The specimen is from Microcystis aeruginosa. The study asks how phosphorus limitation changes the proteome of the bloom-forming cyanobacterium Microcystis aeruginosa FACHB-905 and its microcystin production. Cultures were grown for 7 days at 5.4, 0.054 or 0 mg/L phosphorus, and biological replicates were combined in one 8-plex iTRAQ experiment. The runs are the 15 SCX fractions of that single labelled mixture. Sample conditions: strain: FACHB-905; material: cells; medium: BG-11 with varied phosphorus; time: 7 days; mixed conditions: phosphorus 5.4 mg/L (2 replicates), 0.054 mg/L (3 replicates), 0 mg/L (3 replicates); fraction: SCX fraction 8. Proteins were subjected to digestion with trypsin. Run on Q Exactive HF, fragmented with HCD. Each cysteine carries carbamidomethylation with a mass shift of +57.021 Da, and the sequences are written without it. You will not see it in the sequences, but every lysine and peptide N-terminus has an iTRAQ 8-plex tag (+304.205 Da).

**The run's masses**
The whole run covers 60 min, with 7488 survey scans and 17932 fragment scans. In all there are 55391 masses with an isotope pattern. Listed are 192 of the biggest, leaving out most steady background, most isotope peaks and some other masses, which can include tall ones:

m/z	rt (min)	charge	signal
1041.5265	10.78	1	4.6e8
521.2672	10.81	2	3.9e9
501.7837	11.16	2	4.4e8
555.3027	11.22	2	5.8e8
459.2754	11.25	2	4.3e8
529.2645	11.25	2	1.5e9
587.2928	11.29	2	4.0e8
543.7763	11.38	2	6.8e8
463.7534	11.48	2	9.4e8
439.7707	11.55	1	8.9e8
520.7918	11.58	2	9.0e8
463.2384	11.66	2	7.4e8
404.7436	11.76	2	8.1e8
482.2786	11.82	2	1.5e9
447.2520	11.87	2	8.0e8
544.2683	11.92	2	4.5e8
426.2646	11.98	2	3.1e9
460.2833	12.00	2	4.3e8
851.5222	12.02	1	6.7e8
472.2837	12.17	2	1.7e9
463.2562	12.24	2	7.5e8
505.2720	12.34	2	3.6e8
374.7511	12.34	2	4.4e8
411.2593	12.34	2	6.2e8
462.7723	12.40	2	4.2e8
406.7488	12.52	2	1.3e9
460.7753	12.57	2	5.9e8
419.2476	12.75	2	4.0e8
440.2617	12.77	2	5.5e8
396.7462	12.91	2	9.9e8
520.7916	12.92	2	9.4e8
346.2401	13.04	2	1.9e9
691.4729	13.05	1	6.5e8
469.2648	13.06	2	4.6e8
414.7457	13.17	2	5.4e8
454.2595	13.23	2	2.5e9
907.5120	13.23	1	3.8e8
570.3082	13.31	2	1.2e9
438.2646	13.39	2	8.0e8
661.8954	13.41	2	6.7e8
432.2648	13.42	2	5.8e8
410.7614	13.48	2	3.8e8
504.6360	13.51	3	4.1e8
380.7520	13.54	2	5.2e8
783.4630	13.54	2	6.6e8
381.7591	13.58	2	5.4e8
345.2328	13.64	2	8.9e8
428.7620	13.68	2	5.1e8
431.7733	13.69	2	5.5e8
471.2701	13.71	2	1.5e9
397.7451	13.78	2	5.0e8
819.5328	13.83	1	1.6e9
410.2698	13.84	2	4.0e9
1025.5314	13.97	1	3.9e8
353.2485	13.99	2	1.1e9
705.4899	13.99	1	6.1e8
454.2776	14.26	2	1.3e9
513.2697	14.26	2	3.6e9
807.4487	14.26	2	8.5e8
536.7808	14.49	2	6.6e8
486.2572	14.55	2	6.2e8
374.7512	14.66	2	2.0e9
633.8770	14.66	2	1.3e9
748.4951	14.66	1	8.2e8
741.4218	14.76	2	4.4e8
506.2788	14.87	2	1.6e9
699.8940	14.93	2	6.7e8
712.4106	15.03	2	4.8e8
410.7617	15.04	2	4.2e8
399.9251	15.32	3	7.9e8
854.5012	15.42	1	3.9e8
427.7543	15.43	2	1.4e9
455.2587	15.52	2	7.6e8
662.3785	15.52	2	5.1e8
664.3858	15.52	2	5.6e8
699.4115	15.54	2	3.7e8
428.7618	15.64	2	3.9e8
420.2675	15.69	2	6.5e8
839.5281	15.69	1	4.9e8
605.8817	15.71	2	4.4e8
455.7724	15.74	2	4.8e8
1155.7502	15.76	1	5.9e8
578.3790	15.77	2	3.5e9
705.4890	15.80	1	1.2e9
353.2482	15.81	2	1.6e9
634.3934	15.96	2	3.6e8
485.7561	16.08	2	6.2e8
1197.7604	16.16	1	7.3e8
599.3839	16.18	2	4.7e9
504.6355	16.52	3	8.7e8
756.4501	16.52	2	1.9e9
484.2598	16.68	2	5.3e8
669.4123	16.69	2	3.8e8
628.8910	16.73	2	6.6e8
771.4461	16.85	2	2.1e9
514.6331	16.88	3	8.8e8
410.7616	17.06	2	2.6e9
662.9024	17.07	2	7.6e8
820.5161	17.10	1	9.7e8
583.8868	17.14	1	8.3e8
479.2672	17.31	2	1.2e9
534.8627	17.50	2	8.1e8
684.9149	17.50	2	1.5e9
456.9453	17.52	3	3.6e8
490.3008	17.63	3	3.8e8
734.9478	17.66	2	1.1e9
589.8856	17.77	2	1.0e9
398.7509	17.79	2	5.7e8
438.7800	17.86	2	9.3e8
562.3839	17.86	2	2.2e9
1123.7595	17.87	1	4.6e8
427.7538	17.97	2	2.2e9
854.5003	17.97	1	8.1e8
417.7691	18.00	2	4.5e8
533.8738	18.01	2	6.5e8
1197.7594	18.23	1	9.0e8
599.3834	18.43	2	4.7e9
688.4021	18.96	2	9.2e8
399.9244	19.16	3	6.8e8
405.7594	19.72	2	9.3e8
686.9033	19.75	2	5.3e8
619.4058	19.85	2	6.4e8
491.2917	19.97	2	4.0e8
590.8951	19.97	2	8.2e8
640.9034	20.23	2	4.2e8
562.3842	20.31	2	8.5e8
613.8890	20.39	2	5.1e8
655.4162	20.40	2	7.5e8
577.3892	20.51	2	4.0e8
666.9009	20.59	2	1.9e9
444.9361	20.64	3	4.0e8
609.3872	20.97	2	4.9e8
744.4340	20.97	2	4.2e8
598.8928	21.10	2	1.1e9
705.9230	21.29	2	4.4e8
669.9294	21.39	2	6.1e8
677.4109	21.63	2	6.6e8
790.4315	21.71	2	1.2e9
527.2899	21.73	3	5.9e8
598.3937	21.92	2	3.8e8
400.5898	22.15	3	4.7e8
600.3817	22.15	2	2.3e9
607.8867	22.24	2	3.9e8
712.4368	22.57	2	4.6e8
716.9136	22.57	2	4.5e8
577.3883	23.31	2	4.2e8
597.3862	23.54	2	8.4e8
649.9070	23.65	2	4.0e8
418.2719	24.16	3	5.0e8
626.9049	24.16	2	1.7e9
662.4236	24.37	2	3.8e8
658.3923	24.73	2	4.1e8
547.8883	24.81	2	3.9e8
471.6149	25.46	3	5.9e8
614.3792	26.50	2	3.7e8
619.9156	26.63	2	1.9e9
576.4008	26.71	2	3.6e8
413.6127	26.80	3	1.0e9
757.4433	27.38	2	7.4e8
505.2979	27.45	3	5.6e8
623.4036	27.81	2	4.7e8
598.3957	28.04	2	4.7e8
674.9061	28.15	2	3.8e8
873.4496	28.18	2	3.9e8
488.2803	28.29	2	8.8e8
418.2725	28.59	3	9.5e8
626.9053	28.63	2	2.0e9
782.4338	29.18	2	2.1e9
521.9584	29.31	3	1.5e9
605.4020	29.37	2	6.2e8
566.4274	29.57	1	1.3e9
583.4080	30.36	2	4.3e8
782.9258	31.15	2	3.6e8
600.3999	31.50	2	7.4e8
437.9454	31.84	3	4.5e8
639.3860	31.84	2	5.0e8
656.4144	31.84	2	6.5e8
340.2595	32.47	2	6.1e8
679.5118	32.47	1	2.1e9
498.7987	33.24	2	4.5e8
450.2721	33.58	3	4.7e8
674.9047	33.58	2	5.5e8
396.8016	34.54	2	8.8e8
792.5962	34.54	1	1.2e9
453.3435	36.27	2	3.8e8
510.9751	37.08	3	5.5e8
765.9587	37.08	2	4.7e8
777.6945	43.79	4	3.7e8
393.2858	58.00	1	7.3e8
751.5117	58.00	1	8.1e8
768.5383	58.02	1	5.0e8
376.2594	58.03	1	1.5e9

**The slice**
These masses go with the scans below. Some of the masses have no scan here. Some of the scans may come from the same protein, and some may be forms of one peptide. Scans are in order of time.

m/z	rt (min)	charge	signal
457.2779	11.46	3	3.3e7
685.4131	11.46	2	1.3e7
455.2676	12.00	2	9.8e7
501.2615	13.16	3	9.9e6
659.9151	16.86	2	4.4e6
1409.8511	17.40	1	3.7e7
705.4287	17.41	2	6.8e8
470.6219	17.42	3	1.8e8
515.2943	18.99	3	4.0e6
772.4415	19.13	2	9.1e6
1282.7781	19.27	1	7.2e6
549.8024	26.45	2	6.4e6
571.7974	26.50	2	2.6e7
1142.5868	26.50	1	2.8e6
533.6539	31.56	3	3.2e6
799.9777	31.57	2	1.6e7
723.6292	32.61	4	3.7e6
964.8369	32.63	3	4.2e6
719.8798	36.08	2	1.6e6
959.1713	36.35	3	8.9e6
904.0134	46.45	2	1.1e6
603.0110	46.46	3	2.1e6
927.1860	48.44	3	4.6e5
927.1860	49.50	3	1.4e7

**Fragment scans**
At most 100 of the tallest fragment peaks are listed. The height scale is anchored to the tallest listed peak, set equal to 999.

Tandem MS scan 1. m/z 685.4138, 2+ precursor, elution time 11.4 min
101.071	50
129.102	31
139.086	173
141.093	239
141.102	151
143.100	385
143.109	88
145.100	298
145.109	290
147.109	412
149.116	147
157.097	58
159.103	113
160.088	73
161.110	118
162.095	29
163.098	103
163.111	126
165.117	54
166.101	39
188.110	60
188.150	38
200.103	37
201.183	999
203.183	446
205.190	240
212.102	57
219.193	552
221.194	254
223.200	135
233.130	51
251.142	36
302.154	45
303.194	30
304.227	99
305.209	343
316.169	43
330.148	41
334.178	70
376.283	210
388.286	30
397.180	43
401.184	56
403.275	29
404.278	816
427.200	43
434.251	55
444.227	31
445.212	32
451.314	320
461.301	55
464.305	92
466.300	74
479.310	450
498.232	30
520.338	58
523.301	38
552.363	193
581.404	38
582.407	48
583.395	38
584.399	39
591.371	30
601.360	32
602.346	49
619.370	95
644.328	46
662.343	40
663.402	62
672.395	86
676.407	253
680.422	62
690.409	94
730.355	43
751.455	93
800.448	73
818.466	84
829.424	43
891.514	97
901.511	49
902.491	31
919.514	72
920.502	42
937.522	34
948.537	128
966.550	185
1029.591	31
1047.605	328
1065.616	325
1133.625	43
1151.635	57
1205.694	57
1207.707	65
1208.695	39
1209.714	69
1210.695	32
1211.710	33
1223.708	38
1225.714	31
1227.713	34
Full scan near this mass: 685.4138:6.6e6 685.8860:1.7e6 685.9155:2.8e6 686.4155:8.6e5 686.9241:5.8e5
Assigned peaks:
y1	451.314
y2	552.363
y3	680.422
y4	751.455
y7	966.550
b1	404.278
b2	461.301
b4	619.370
b5	690.409
b6	818.466
b7	919.514
y3-17	663.402
y6-18	891.514
y7-18	948.537
b4-18	601.360
b5-18	672.395
b6-18	800.448
b7-18	901.511
b7-17	902.491
a1	376.283
a3	520.338
a4	591.371
precursor-18(2+)	676.407
imm Q	101.071
cleaved tag	305.209
Suggested sequence: VGSAAQTK
Confidence: 98%

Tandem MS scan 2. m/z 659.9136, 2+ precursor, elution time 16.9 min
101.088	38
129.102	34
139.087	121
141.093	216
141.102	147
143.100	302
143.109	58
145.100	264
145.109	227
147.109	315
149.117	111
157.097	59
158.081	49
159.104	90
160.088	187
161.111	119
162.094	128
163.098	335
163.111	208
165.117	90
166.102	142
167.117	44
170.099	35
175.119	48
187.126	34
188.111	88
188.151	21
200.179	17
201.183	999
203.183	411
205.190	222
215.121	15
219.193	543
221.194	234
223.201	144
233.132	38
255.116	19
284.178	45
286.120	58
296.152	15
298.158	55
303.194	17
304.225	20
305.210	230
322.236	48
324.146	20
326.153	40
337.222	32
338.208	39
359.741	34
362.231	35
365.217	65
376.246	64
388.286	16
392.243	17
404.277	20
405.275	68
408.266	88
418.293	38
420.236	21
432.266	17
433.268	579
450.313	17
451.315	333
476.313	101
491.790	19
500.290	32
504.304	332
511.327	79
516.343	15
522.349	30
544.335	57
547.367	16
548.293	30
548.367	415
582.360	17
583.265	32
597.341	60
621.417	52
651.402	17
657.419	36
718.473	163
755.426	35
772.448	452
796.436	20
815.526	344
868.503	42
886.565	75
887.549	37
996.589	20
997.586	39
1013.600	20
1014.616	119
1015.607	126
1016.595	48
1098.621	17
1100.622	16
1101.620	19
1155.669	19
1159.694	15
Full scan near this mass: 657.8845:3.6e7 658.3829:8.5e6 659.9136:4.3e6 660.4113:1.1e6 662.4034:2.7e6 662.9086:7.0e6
Assigned peaks:
y1	451.315
y3	621.417
y4	718.473
y4(2+)	359.741
y5	815.526
y5(2+)	408.266
y6	886.565
b1	433.268
b2	504.304
b5	755.426
b6	868.503
y2-17	547.367
a1	405.275
a2	476.313
precursor-17(2+)	651.402
internal PPGL	365.217
cleaved tag	305.210
Suggested sequence: QAPPGLK
Confidence: 85%

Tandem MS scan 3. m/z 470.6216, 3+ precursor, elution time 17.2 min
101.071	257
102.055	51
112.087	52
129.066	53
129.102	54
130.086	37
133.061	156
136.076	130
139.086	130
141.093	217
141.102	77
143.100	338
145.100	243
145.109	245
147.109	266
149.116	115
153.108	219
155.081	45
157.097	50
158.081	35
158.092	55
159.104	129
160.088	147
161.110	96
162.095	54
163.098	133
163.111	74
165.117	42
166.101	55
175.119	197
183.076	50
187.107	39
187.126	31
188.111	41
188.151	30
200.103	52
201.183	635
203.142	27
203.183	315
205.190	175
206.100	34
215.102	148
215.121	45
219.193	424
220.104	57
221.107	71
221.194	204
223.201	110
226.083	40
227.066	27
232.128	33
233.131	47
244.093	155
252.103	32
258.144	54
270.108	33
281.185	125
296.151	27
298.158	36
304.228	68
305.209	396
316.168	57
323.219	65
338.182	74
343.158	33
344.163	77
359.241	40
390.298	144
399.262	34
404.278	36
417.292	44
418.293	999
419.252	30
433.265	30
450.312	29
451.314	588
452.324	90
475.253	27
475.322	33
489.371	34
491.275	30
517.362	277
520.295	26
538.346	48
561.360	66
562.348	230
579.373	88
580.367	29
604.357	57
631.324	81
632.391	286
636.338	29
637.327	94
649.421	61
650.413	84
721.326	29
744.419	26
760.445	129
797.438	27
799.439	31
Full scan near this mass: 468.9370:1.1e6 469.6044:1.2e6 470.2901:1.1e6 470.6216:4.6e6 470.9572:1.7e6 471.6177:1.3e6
Assigned peaks:
y1	451.314
y2	579.373
y3	650.413
b1	418.293
b2	517.362
b3	632.391
b4	760.445
y2-18	561.360
y2-17	562.348
a1	390.298
a2	489.371
internal VDQ	343.158
imm Q	101.071
cleaved tag	305.209
Suggested sequence: IVDQAQK
Confidence: 90%

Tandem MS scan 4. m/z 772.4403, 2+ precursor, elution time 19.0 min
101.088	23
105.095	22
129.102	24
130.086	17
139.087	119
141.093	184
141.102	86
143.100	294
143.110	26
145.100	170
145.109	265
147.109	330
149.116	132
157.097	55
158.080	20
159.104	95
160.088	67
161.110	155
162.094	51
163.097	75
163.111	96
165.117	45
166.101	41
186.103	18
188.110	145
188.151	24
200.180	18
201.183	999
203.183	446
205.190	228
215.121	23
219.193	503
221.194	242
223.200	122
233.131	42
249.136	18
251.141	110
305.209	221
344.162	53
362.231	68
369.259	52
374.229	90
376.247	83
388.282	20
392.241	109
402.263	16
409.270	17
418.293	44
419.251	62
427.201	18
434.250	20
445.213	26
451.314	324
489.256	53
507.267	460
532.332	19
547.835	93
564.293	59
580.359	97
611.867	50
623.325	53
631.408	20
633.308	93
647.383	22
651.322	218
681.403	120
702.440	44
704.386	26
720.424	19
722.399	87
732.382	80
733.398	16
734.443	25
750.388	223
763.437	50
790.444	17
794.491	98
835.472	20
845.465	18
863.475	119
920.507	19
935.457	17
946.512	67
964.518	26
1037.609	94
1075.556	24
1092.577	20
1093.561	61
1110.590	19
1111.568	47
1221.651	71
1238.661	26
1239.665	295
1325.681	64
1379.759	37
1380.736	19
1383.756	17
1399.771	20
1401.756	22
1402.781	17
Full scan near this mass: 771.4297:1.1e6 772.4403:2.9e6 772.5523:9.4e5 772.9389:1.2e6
Assigned peaks:
y1	451.314
y2	580.359
y3	681.403
y4	794.491
y7	1037.609
b1	392.241
b2	507.267
b3	564.293
b4	651.322
b5	750.388
b6	863.475
b7	964.518
b8	1093.561
b2-18	489.256
b4-18	633.308
b5-18	732.382
b6-18	845.465
b7-18	946.512
b8-18	1075.556
a4	623.325
a5	722.399
a6	835.472
precursor-18(2+)	763.437
cleaved tag	305.209
Suggested sequence: SDGSVLTEK
Confidence: 99%

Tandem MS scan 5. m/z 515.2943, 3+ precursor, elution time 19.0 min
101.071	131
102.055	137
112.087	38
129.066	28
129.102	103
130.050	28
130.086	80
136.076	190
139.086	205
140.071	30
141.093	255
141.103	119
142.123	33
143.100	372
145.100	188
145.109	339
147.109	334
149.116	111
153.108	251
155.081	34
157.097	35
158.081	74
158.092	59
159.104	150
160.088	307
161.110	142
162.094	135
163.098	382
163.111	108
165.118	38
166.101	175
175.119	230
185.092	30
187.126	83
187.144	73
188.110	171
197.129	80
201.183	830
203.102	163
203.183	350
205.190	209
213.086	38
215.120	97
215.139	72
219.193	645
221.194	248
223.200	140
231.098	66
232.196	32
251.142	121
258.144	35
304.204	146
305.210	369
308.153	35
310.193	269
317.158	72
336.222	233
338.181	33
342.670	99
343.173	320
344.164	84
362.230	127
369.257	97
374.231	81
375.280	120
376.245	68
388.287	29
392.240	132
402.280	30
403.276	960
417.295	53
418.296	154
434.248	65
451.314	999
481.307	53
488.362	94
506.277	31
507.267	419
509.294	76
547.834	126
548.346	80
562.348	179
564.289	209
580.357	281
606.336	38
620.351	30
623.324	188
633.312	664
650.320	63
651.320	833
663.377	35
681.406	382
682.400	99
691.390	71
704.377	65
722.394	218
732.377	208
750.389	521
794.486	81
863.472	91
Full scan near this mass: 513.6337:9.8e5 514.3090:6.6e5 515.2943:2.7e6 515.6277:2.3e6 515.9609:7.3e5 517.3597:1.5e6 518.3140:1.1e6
The same neutral mass as scan 4, at another charge and at about the same time. Recurring here: that scan's b3, b4, b5, b6, y1, y2, y3 and y4.
Assigned peaks:
y1	451.314
y2	580.357
y3	681.406
y4	794.486
b1	392.240
b2	507.267
b3	564.289
b4	651.320
b5	750.389
b6	863.472
y2-18	562.348
b4-18	633.312
b5-18	732.377
a4	623.324
a5	722.394
precursor-18(3+)	509.294
imm E	102.055
cleaved tag	305.210
Suggested sequence: SDGSVLTEK
Confidence: 99%

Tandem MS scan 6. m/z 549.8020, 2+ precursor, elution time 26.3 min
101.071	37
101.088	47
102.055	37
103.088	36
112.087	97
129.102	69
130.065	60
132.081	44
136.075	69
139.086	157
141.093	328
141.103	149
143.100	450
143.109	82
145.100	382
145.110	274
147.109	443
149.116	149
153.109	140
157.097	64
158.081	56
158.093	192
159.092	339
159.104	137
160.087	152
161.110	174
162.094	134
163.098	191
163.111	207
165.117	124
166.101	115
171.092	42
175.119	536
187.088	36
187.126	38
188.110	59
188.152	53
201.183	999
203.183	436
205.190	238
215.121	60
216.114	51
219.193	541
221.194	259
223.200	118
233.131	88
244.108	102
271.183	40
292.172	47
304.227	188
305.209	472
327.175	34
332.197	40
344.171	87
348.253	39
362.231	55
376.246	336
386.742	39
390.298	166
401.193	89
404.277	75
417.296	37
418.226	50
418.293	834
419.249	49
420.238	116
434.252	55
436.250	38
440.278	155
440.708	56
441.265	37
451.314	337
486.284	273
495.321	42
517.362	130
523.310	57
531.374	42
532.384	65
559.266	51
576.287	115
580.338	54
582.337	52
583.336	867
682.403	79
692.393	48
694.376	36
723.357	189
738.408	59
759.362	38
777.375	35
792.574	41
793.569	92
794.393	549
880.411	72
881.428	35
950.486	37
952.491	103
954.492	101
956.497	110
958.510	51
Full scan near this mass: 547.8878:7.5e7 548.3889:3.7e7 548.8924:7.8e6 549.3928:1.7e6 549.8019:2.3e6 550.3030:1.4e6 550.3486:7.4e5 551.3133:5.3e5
Assigned peaks:
y1	175.119
y5	576.287
y6	723.357
b1	376.246
b3	580.338
b5	738.408
y1-17	158.093
y2-17	344.171
y3-17	401.193
y5-17	559.266
a1	348.253
a2	495.321
imm R-17	112.087
imm W	159.092
Suggested sequence: AFGTGWR
Confidence: 90%

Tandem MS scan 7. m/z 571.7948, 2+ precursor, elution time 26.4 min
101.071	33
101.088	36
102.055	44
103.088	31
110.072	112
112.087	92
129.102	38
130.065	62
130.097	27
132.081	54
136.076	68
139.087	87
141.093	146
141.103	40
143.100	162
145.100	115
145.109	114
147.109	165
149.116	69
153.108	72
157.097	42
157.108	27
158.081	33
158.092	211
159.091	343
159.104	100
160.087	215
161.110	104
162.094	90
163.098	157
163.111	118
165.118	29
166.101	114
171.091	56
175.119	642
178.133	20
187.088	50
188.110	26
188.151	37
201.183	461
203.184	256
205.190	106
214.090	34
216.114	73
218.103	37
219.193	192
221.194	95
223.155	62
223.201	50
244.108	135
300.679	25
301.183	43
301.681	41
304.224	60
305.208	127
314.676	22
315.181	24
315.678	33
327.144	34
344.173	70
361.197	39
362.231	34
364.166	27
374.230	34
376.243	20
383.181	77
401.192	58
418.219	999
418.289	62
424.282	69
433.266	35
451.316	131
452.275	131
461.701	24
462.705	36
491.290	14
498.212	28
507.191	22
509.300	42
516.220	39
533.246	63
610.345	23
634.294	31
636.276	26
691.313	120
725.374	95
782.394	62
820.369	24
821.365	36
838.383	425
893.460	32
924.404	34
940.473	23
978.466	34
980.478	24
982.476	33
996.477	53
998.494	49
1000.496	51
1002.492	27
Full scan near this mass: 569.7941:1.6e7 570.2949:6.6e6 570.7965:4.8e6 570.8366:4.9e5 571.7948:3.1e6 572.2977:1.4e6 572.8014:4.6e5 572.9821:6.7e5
Assigned peaks:
y1	175.119
y2	361.197
y3	418.219
y4	533.246
y5	634.294
y6	691.313
b1	452.275
b2	509.300
b3	610.345
b4	725.374
b5	782.394
y1-18	157.108
y1-17	158.092
y2-17	344.173
y3-17	401.192
y4-17	516.220
b2-18	491.290
a1	424.282
imm R-17	112.087
imm W	159.091
Suggested sequence: FGTDGWR
Confidence: 99%

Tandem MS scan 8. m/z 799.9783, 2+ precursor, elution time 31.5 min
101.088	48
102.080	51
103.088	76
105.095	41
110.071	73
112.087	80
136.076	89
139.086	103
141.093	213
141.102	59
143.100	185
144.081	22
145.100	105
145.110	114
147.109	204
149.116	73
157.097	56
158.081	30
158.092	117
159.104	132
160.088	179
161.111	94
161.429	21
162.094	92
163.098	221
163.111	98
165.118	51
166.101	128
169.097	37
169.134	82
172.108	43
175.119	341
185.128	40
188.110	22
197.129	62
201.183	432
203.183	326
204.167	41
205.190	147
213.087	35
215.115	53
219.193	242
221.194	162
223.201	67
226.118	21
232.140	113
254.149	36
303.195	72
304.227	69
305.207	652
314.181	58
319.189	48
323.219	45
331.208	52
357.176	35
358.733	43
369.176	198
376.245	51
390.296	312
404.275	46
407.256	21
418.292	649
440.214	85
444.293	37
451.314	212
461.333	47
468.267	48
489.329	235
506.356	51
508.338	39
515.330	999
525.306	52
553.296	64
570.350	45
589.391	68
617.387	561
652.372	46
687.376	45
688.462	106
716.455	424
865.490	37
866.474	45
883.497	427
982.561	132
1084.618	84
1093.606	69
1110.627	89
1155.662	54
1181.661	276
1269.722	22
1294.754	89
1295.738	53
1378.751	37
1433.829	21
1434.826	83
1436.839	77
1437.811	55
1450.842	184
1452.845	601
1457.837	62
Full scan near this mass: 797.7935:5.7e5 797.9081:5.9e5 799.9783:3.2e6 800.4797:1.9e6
Assigned peaks:
y1	175.119
y2	232.140
y3	331.208
y4	444.293
y5	515.330
y7	687.376
y9	883.497
y10	982.561
y11	1110.627
y12	1181.661
b1	418.292
b2	489.329
b3	617.387
b4	716.455
b8	1084.618
b9	1155.662
y1-17	158.092
y2-17	215.115
y3-17	314.181
y9-18	865.490
y9-17	866.474
y11-17	1093.606
a1	390.296
a2	461.333
a3	589.391
a4	688.462
internal VG	157.097
internal VP-28	169.134
internal AL	185.128
internal VP	197.129
internal PVG	254.149
internal GDAL	357.176
internal PVGD	369.176
internal PVGDA	440.214
internal PVGDAL	553.296
imm R-17	112.087
Suggested sequence: IAQVPVGDALVGR
Confidence: 99%

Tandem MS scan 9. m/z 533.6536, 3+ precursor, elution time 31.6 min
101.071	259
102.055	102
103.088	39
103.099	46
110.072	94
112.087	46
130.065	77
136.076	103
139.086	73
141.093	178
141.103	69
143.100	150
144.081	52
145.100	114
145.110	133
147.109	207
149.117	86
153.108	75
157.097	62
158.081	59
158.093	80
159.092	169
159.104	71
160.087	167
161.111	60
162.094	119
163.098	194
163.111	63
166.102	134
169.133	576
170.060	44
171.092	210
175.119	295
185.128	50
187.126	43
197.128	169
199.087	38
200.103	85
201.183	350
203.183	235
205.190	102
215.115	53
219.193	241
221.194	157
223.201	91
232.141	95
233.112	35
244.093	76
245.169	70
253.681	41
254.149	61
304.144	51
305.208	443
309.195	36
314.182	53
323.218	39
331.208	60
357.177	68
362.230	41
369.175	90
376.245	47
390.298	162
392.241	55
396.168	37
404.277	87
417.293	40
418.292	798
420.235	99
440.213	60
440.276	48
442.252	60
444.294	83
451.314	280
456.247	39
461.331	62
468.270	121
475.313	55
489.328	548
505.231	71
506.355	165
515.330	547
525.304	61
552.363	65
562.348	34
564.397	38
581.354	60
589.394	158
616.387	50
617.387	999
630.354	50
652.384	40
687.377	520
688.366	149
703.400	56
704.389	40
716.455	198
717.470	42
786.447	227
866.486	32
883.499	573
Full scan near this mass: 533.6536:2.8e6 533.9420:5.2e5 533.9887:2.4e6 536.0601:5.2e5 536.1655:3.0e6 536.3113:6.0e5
Same neutral mass as scan 8, at another charge and at about the same time. Shared peaks include scan 8's b4, y1, y2, y3, y4, y5, y7 and y9.
Assigned peaks:
y1	175.119
y2	232.141
y3	331.208
y4	444.294
y5	515.330
y6	630.354
y7	687.377
y8	786.447
y9	883.499
y9(2+)	442.252
b1	418.292
b2	489.328
b3	617.387
b4	716.455
y1-17	158.093
y2-17	215.115
y3-17	314.182
a1	390.298
a2	461.331
a3	589.394
internal VG	157.097
internal VP-28	169.133
internal AL	185.128
internal VP	197.128
internal AQ	200.103
internal GDA	244.093
internal PVG	254.149
internal GDAL	357.177
internal PVGD	369.175
internal PVGDA	440.213
imm Q	101.071
imm R-17	112.087
Suggested sequence: IAQVPVGDALVGR
Confidence: 99%

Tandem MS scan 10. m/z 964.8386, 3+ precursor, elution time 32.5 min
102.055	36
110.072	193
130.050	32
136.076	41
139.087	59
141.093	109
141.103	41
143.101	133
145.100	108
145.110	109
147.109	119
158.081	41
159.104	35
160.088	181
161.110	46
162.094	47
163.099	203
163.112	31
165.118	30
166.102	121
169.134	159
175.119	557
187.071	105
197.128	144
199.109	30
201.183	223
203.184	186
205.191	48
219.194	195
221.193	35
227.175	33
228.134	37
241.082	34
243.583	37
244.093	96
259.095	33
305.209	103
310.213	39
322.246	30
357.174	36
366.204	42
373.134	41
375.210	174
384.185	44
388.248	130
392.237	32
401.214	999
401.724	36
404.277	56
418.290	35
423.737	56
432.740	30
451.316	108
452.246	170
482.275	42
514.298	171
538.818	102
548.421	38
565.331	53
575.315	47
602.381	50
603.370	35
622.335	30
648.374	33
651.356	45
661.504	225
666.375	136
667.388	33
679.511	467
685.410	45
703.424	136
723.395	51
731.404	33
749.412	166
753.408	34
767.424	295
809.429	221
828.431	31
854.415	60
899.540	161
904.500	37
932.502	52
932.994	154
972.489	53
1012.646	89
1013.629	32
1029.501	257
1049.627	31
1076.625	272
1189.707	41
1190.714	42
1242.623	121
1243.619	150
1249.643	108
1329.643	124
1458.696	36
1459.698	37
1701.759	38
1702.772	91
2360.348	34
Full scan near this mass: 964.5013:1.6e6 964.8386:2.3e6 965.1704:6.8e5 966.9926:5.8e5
Assigned peaks:
y1	175.119
y3	401.214
y4	514.298
y5	651.356
y7	809.429
y8	972.489
y9	1029.501
y12	1242.623
y13	1329.643
y14	1458.696
y17	1701.759
b1	452.246
b2	565.331
b3	666.375
b4	767.424
b7	1076.625
b8	1189.707
y3-17	384.185
b3-64	602.381
b3-18	648.374
b4-64	703.424
b4-18	749.412
internal IGG	228.134
internal GGE	244.093
internal PVL	310.213
internal IGGE	357.174
internal GGEE	373.134
imm E	102.055
imm H	110.072
imm Y	136.076
cleaved tag	305.209
b8 iso1	1190.714
y12 iso1	1243.619
y14 iso1	1459.698
y17 iso1	1702.772
Suggested sequence: M(+15.99)LTTPVLIGGEESGGVGYGTHIPER selected as M+2
Confidence: 99%

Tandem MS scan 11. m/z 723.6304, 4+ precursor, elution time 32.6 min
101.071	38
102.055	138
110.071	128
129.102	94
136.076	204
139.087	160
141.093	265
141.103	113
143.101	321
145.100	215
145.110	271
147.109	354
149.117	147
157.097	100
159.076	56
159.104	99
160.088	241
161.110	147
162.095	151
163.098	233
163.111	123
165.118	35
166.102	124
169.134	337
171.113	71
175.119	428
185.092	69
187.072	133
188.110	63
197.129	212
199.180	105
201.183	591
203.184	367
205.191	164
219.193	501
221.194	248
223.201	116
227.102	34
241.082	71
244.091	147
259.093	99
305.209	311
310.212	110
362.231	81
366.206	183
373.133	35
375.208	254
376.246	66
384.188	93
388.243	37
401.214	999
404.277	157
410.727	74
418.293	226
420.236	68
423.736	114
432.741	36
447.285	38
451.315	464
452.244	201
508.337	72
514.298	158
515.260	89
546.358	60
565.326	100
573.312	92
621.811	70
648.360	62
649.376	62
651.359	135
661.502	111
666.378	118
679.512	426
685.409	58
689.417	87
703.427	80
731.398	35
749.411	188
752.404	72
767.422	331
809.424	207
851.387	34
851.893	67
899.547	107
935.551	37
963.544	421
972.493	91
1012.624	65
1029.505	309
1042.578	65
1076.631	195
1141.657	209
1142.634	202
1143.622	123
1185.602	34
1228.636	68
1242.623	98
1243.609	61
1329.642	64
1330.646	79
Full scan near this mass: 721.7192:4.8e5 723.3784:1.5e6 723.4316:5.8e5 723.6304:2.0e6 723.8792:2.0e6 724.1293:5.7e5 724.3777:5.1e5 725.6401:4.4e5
Assigned peaks:
y1	175.119
y3	401.214
y4	514.298
y5	651.359
y6	752.404
y7	809.424
y8	972.493
y9	1029.505
y9(2+)	515.260
y11	1185.602
y12	1242.623
y12(2+)	621.811
y13	1329.642
y17(2+)	851.387
b1	452.244
b2	565.326
b3	666.378
b4	767.422
b6	963.544
b7	1076.631
y3-17	384.188
b3-18	648.360
b4-64	703.427
b4-18	749.411
b6-64	899.547
a6	935.551
internal GGE	244.091
internal PVL	310.212
internal GGEE	373.133
imm E	102.055
imm H	110.071
imm Y	136.076
cleaved tag	305.209
y17(2+) iso1	851.893
y13 iso1	1330.646
Suggested sequence: M(+15.99)LTTPVLIGGEESGGVGYGTHIPER selected as M+1
Confidence: 99%

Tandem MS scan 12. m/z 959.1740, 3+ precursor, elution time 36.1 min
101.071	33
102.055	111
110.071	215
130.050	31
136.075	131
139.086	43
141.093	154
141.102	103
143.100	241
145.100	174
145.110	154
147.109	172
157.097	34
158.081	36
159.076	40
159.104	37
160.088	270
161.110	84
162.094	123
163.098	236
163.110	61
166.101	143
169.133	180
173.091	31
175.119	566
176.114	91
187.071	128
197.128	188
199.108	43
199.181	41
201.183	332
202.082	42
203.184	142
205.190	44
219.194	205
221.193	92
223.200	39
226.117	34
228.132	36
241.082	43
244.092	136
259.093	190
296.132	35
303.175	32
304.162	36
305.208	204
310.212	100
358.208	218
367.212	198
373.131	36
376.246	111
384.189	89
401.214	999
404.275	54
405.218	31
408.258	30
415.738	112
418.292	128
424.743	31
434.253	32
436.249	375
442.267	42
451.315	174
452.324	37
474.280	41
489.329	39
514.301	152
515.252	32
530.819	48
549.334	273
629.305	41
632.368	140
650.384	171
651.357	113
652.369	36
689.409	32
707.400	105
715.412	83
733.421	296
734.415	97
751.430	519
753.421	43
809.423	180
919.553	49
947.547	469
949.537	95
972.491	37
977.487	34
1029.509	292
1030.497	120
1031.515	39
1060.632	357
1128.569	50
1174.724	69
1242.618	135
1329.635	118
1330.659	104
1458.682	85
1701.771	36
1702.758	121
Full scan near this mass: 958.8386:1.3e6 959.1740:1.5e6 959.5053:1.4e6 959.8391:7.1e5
Assigned peaks:
y1	175.119
y2	304.162
y3	401.214
y4	514.301
y5	651.357
y7	809.423
y7(2+)	405.218
y8	972.491
y9	1029.509
y9(2+)	515.252
y10	1128.569
y12	1242.618
y13	1329.635
y14	1458.682
y17	1701.771
b1	436.249
b2	549.334
b3	650.384
b4	751.430
b6	947.547
b7	1060.632
y3-17	384.189
b3-18	632.368
b4-18	733.421
a1	408.258
a6	919.553
internal GV	157.097
internal GT	159.076
internal PV-28	169.133
internal GE	187.071
internal PV	197.128
internal TP	199.108
internal SGG	202.082
internal IGG	228.132
internal EE-18	241.082
internal GGE	244.092
internal EE	259.093
internal GTH	296.132
internal PVL	310.212
internal GGEE	373.131
imm E	102.055
imm H	110.071
imm Y	136.075
Suggested sequence: MLTTPVLIGGEESGGVGYGTHIPER selected as M+1
Confidence: 99%

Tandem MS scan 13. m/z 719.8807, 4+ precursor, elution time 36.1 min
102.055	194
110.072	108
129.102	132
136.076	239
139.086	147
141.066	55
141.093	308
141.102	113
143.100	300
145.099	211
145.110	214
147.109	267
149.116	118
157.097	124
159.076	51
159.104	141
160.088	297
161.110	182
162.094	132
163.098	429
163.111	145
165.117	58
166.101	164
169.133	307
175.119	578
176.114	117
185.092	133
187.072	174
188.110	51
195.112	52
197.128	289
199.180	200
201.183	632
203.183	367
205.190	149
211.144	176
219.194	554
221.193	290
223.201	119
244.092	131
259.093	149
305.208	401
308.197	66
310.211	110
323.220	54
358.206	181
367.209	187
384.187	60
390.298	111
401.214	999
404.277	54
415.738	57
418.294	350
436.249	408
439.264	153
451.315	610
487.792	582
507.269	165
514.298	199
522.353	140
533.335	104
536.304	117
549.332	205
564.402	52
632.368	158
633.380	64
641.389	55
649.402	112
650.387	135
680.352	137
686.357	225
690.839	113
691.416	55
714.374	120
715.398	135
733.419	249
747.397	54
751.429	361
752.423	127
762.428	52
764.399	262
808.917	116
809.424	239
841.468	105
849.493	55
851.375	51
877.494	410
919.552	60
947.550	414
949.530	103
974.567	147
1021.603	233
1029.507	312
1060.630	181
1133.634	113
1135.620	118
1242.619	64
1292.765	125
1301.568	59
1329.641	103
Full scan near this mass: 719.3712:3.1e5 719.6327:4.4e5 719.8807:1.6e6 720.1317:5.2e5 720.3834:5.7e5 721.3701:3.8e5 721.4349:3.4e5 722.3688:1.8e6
Assigned peaks:
y1	175.119
y3	401.214
y4	514.298
y7	809.424
y9	1029.507
y12	1242.619
y13	1329.641
b1	436.249
b2	549.332
b3	650.387
b4	751.429
b6	947.550
b7	1060.630
y3-17	384.187
b3-18	632.368
b4-18	733.419
a6	919.552
internal GGE	244.092
internal PVL	310.211
imm E	102.055
imm H	110.072
imm Y	136.076
Suggested sequence: MLTTPVLIGGEESGGVGYGTHIPER selected as M+2
Confidence: 99%

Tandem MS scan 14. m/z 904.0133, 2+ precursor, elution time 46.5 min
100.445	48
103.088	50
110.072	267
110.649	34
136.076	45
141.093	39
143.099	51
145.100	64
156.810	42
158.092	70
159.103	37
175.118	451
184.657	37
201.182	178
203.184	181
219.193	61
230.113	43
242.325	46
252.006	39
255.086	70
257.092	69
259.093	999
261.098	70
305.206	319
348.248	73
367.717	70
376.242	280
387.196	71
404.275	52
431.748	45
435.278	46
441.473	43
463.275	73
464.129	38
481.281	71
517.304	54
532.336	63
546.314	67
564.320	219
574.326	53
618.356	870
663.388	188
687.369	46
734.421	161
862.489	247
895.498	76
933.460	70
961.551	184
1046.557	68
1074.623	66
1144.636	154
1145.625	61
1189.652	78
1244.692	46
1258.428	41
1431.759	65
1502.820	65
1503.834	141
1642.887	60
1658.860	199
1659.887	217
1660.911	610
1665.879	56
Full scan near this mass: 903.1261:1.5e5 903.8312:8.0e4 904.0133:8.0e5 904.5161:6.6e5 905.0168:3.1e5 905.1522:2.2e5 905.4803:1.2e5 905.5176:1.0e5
Assigned peaks:
y1	175.118
y4	517.304
y5	618.356
y10	1144.636
y13	1431.759
b1	376.242
b2	463.275
b3	564.320
b4	663.388
b5	734.421
b6	862.489
b7	961.551
b8	1074.623
b9	1189.652
y1-17	158.092
y3-17	387.196
b3-18	546.314
a1	348.248
a2	435.278
precursor-17(2+)	895.498
cleaved tag	305.206
Suggested sequence: ASTVAQVIDTLTQR
Confidence: 99%

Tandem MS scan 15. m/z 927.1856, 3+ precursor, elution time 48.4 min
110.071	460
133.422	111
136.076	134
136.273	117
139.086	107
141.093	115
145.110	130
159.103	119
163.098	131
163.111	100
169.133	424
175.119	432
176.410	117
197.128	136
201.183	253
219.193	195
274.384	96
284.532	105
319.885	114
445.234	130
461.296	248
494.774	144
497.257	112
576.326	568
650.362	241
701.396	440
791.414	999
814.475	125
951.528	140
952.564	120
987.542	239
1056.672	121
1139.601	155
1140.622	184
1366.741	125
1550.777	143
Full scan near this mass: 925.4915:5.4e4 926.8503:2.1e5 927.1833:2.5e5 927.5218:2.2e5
Assigned peaks:
y1	175.119
y7	701.396
y8	814.475
y9	951.528
y11	1139.601
y13	1366.741
b2	461.296
b3	576.326
b5	791.414
b7	987.542
internal PV-28	169.133
internal PV	197.128
imm H	110.071
Suggested sequence: GVDSQPVLQAINITSHLGAGILDR selected as M+1
Confidence: 90%

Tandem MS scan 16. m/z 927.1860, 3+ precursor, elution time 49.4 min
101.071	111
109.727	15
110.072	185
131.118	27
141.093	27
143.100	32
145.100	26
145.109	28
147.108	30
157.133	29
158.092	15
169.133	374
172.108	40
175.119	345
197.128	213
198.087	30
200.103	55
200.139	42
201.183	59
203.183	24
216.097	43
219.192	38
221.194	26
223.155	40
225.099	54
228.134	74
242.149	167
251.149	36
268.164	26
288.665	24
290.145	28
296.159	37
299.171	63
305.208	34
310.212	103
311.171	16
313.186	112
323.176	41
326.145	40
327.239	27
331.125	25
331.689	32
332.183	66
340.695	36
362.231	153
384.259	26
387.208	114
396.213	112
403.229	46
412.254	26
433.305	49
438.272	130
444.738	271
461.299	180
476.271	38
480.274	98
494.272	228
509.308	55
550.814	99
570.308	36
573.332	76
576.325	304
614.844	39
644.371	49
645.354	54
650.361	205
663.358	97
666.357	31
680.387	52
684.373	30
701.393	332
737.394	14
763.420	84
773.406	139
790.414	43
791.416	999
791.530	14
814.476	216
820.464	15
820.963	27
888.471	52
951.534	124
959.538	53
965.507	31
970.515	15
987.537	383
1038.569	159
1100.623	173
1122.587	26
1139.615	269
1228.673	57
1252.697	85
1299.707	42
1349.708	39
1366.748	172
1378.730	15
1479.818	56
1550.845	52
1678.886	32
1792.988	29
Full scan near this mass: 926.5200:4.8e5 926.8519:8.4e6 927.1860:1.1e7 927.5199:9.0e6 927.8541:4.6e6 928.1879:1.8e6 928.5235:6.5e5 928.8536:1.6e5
Assigned peaks:
y1	175.119
y2	290.145
y3	403.229
y5	573.332
y6	644.371
y7	701.393
y8	814.476
y9	951.534
y9(2+)	476.271
y10	1038.569
y11	1139.615
y11(2+)	570.308
y12	1252.697
y13	1366.748
y14	1479.818
y15	1550.845
b1	362.231
b2	461.299
b3	576.325
b4	663.358
b5	791.416
b6	888.471
b7	987.537
b8	1100.623
b9	1228.673
b10	1299.707
y1-17	158.092
y7-17	684.373
y11-17	1122.587
y13-17	1349.708
b4-18	645.354
b5-18	773.406
b7-17	970.515
a2	433.305
a5	763.420
a7	959.538
internal PV-28	169.133
internal QA-28	172.108
internal PV	197.128
internal SQ-18	198.087
internal QA	200.103
internal IN-28	200.139
internal SQ	216.097
internal HL-28	223.155
internal SH	225.099
internal IN	228.134
internal LQ	242.149
internal HL	251.149
internal AIN	299.171
internal PVL	310.212
internal LQA	313.186
internal TSH	326.145
internal DSQ	331.125
internal VLQA	412.254
internal QPVL	438.272
internal PVLQA	509.308
imm Q	101.071
imm H	110.072
Suggested sequence: GVDSQPVLQAINITSHLGAGILDR selected as M+1
Confidence: 99%

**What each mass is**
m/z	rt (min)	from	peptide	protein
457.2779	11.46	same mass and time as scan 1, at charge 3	VGSAAQTK	atpA
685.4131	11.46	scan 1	VGSAAQTK	atpA
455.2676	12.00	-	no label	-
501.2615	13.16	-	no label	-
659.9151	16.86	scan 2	QAPPGLK	nadE
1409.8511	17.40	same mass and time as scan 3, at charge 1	IVDQAQK	apcD
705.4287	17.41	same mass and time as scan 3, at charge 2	IVDQAQK	apcD
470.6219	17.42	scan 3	IVDQAQK	apcD
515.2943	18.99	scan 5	SDGSVLTEK	Phosphoglycerate mutase (B0JPB0)
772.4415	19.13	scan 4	SDGSVLTEK	Phosphoglycerate mutase (B0JPB0)
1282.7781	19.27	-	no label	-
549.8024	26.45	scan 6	AFGTGWR	nadE
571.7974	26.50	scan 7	FGTDGWR	Phosphoglucomutase/phosphomannomutase (B0JTE9)
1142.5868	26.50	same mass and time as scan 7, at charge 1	FGTDGWR	Phosphoglucomutase/phosphomannomutase (B0JTE9)
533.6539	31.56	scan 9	IAQVPVGDALVGR	atpA
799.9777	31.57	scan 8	IAQVPVGDALVGR	atpA
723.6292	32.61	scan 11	M(+15.99)LTTPVLIGGEESGGVGYGTHIPER selected as M+1	Phosphoglucomutase/phosphomannomutase (B0JTE9)
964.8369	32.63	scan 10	M(+15.99)LTTPVLIGGEESGGVGYGTHIPER selected as M+2	Phosphoglucomutase/phosphomannomutase (B0JTE9)
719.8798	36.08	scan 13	MLTTPVLIGGEESGGVGYGTHIPER selected as M+2	Phosphoglucomutase/phosphomannomutase (B0JTE9)
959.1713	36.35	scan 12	MLTTPVLIGGEESGGVGYGTHIPER selected as M+1	Phosphoglucomutase/phosphomannomutase (B0JTE9)
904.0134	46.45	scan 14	ASTVAQVIDTLTQR	atpA
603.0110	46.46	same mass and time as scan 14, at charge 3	ASTVAQVIDTLTQR	atpA
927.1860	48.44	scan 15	GVDSQPVLQAINITSHLGAGILDR selected as M+1	Phosphoglycerate mutase (B0JPB0)
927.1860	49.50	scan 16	GVDSQPVLQAINITSHLGAGILDR selected as M+1	Phosphoglycerate mutase (B0JPB0)

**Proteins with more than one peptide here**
- Scans 1, 8, 9 and 14: 3 peptides of ATP synthase subunit alpha (atpA, B0JWV1). These scans cover residues 95-107, 203-216 and 367-374 of its 502 residues.
- Scans 2 and 6: 2 peptides of Glutamine-dependent NAD(+) synthetase (nadE, B0JMM9). These scans cover residues 527-533 and 538-544 of its 552 residues.
- Scans 4, 5, 15 and 16: 2 peptides of Phosphoglycerate mutase (MAE_05990, B0JPB0). These scans cover residues 21-29 and 412-435 of its 441 residues.
- Scans 7, 10, 11, 12 and 13: 2 peptides of Phosphoglucomutase/phosphomannomutase (MAE_44300, B0JTE9). These scans cover residues 9-15 and 327-351 of its 477 residues.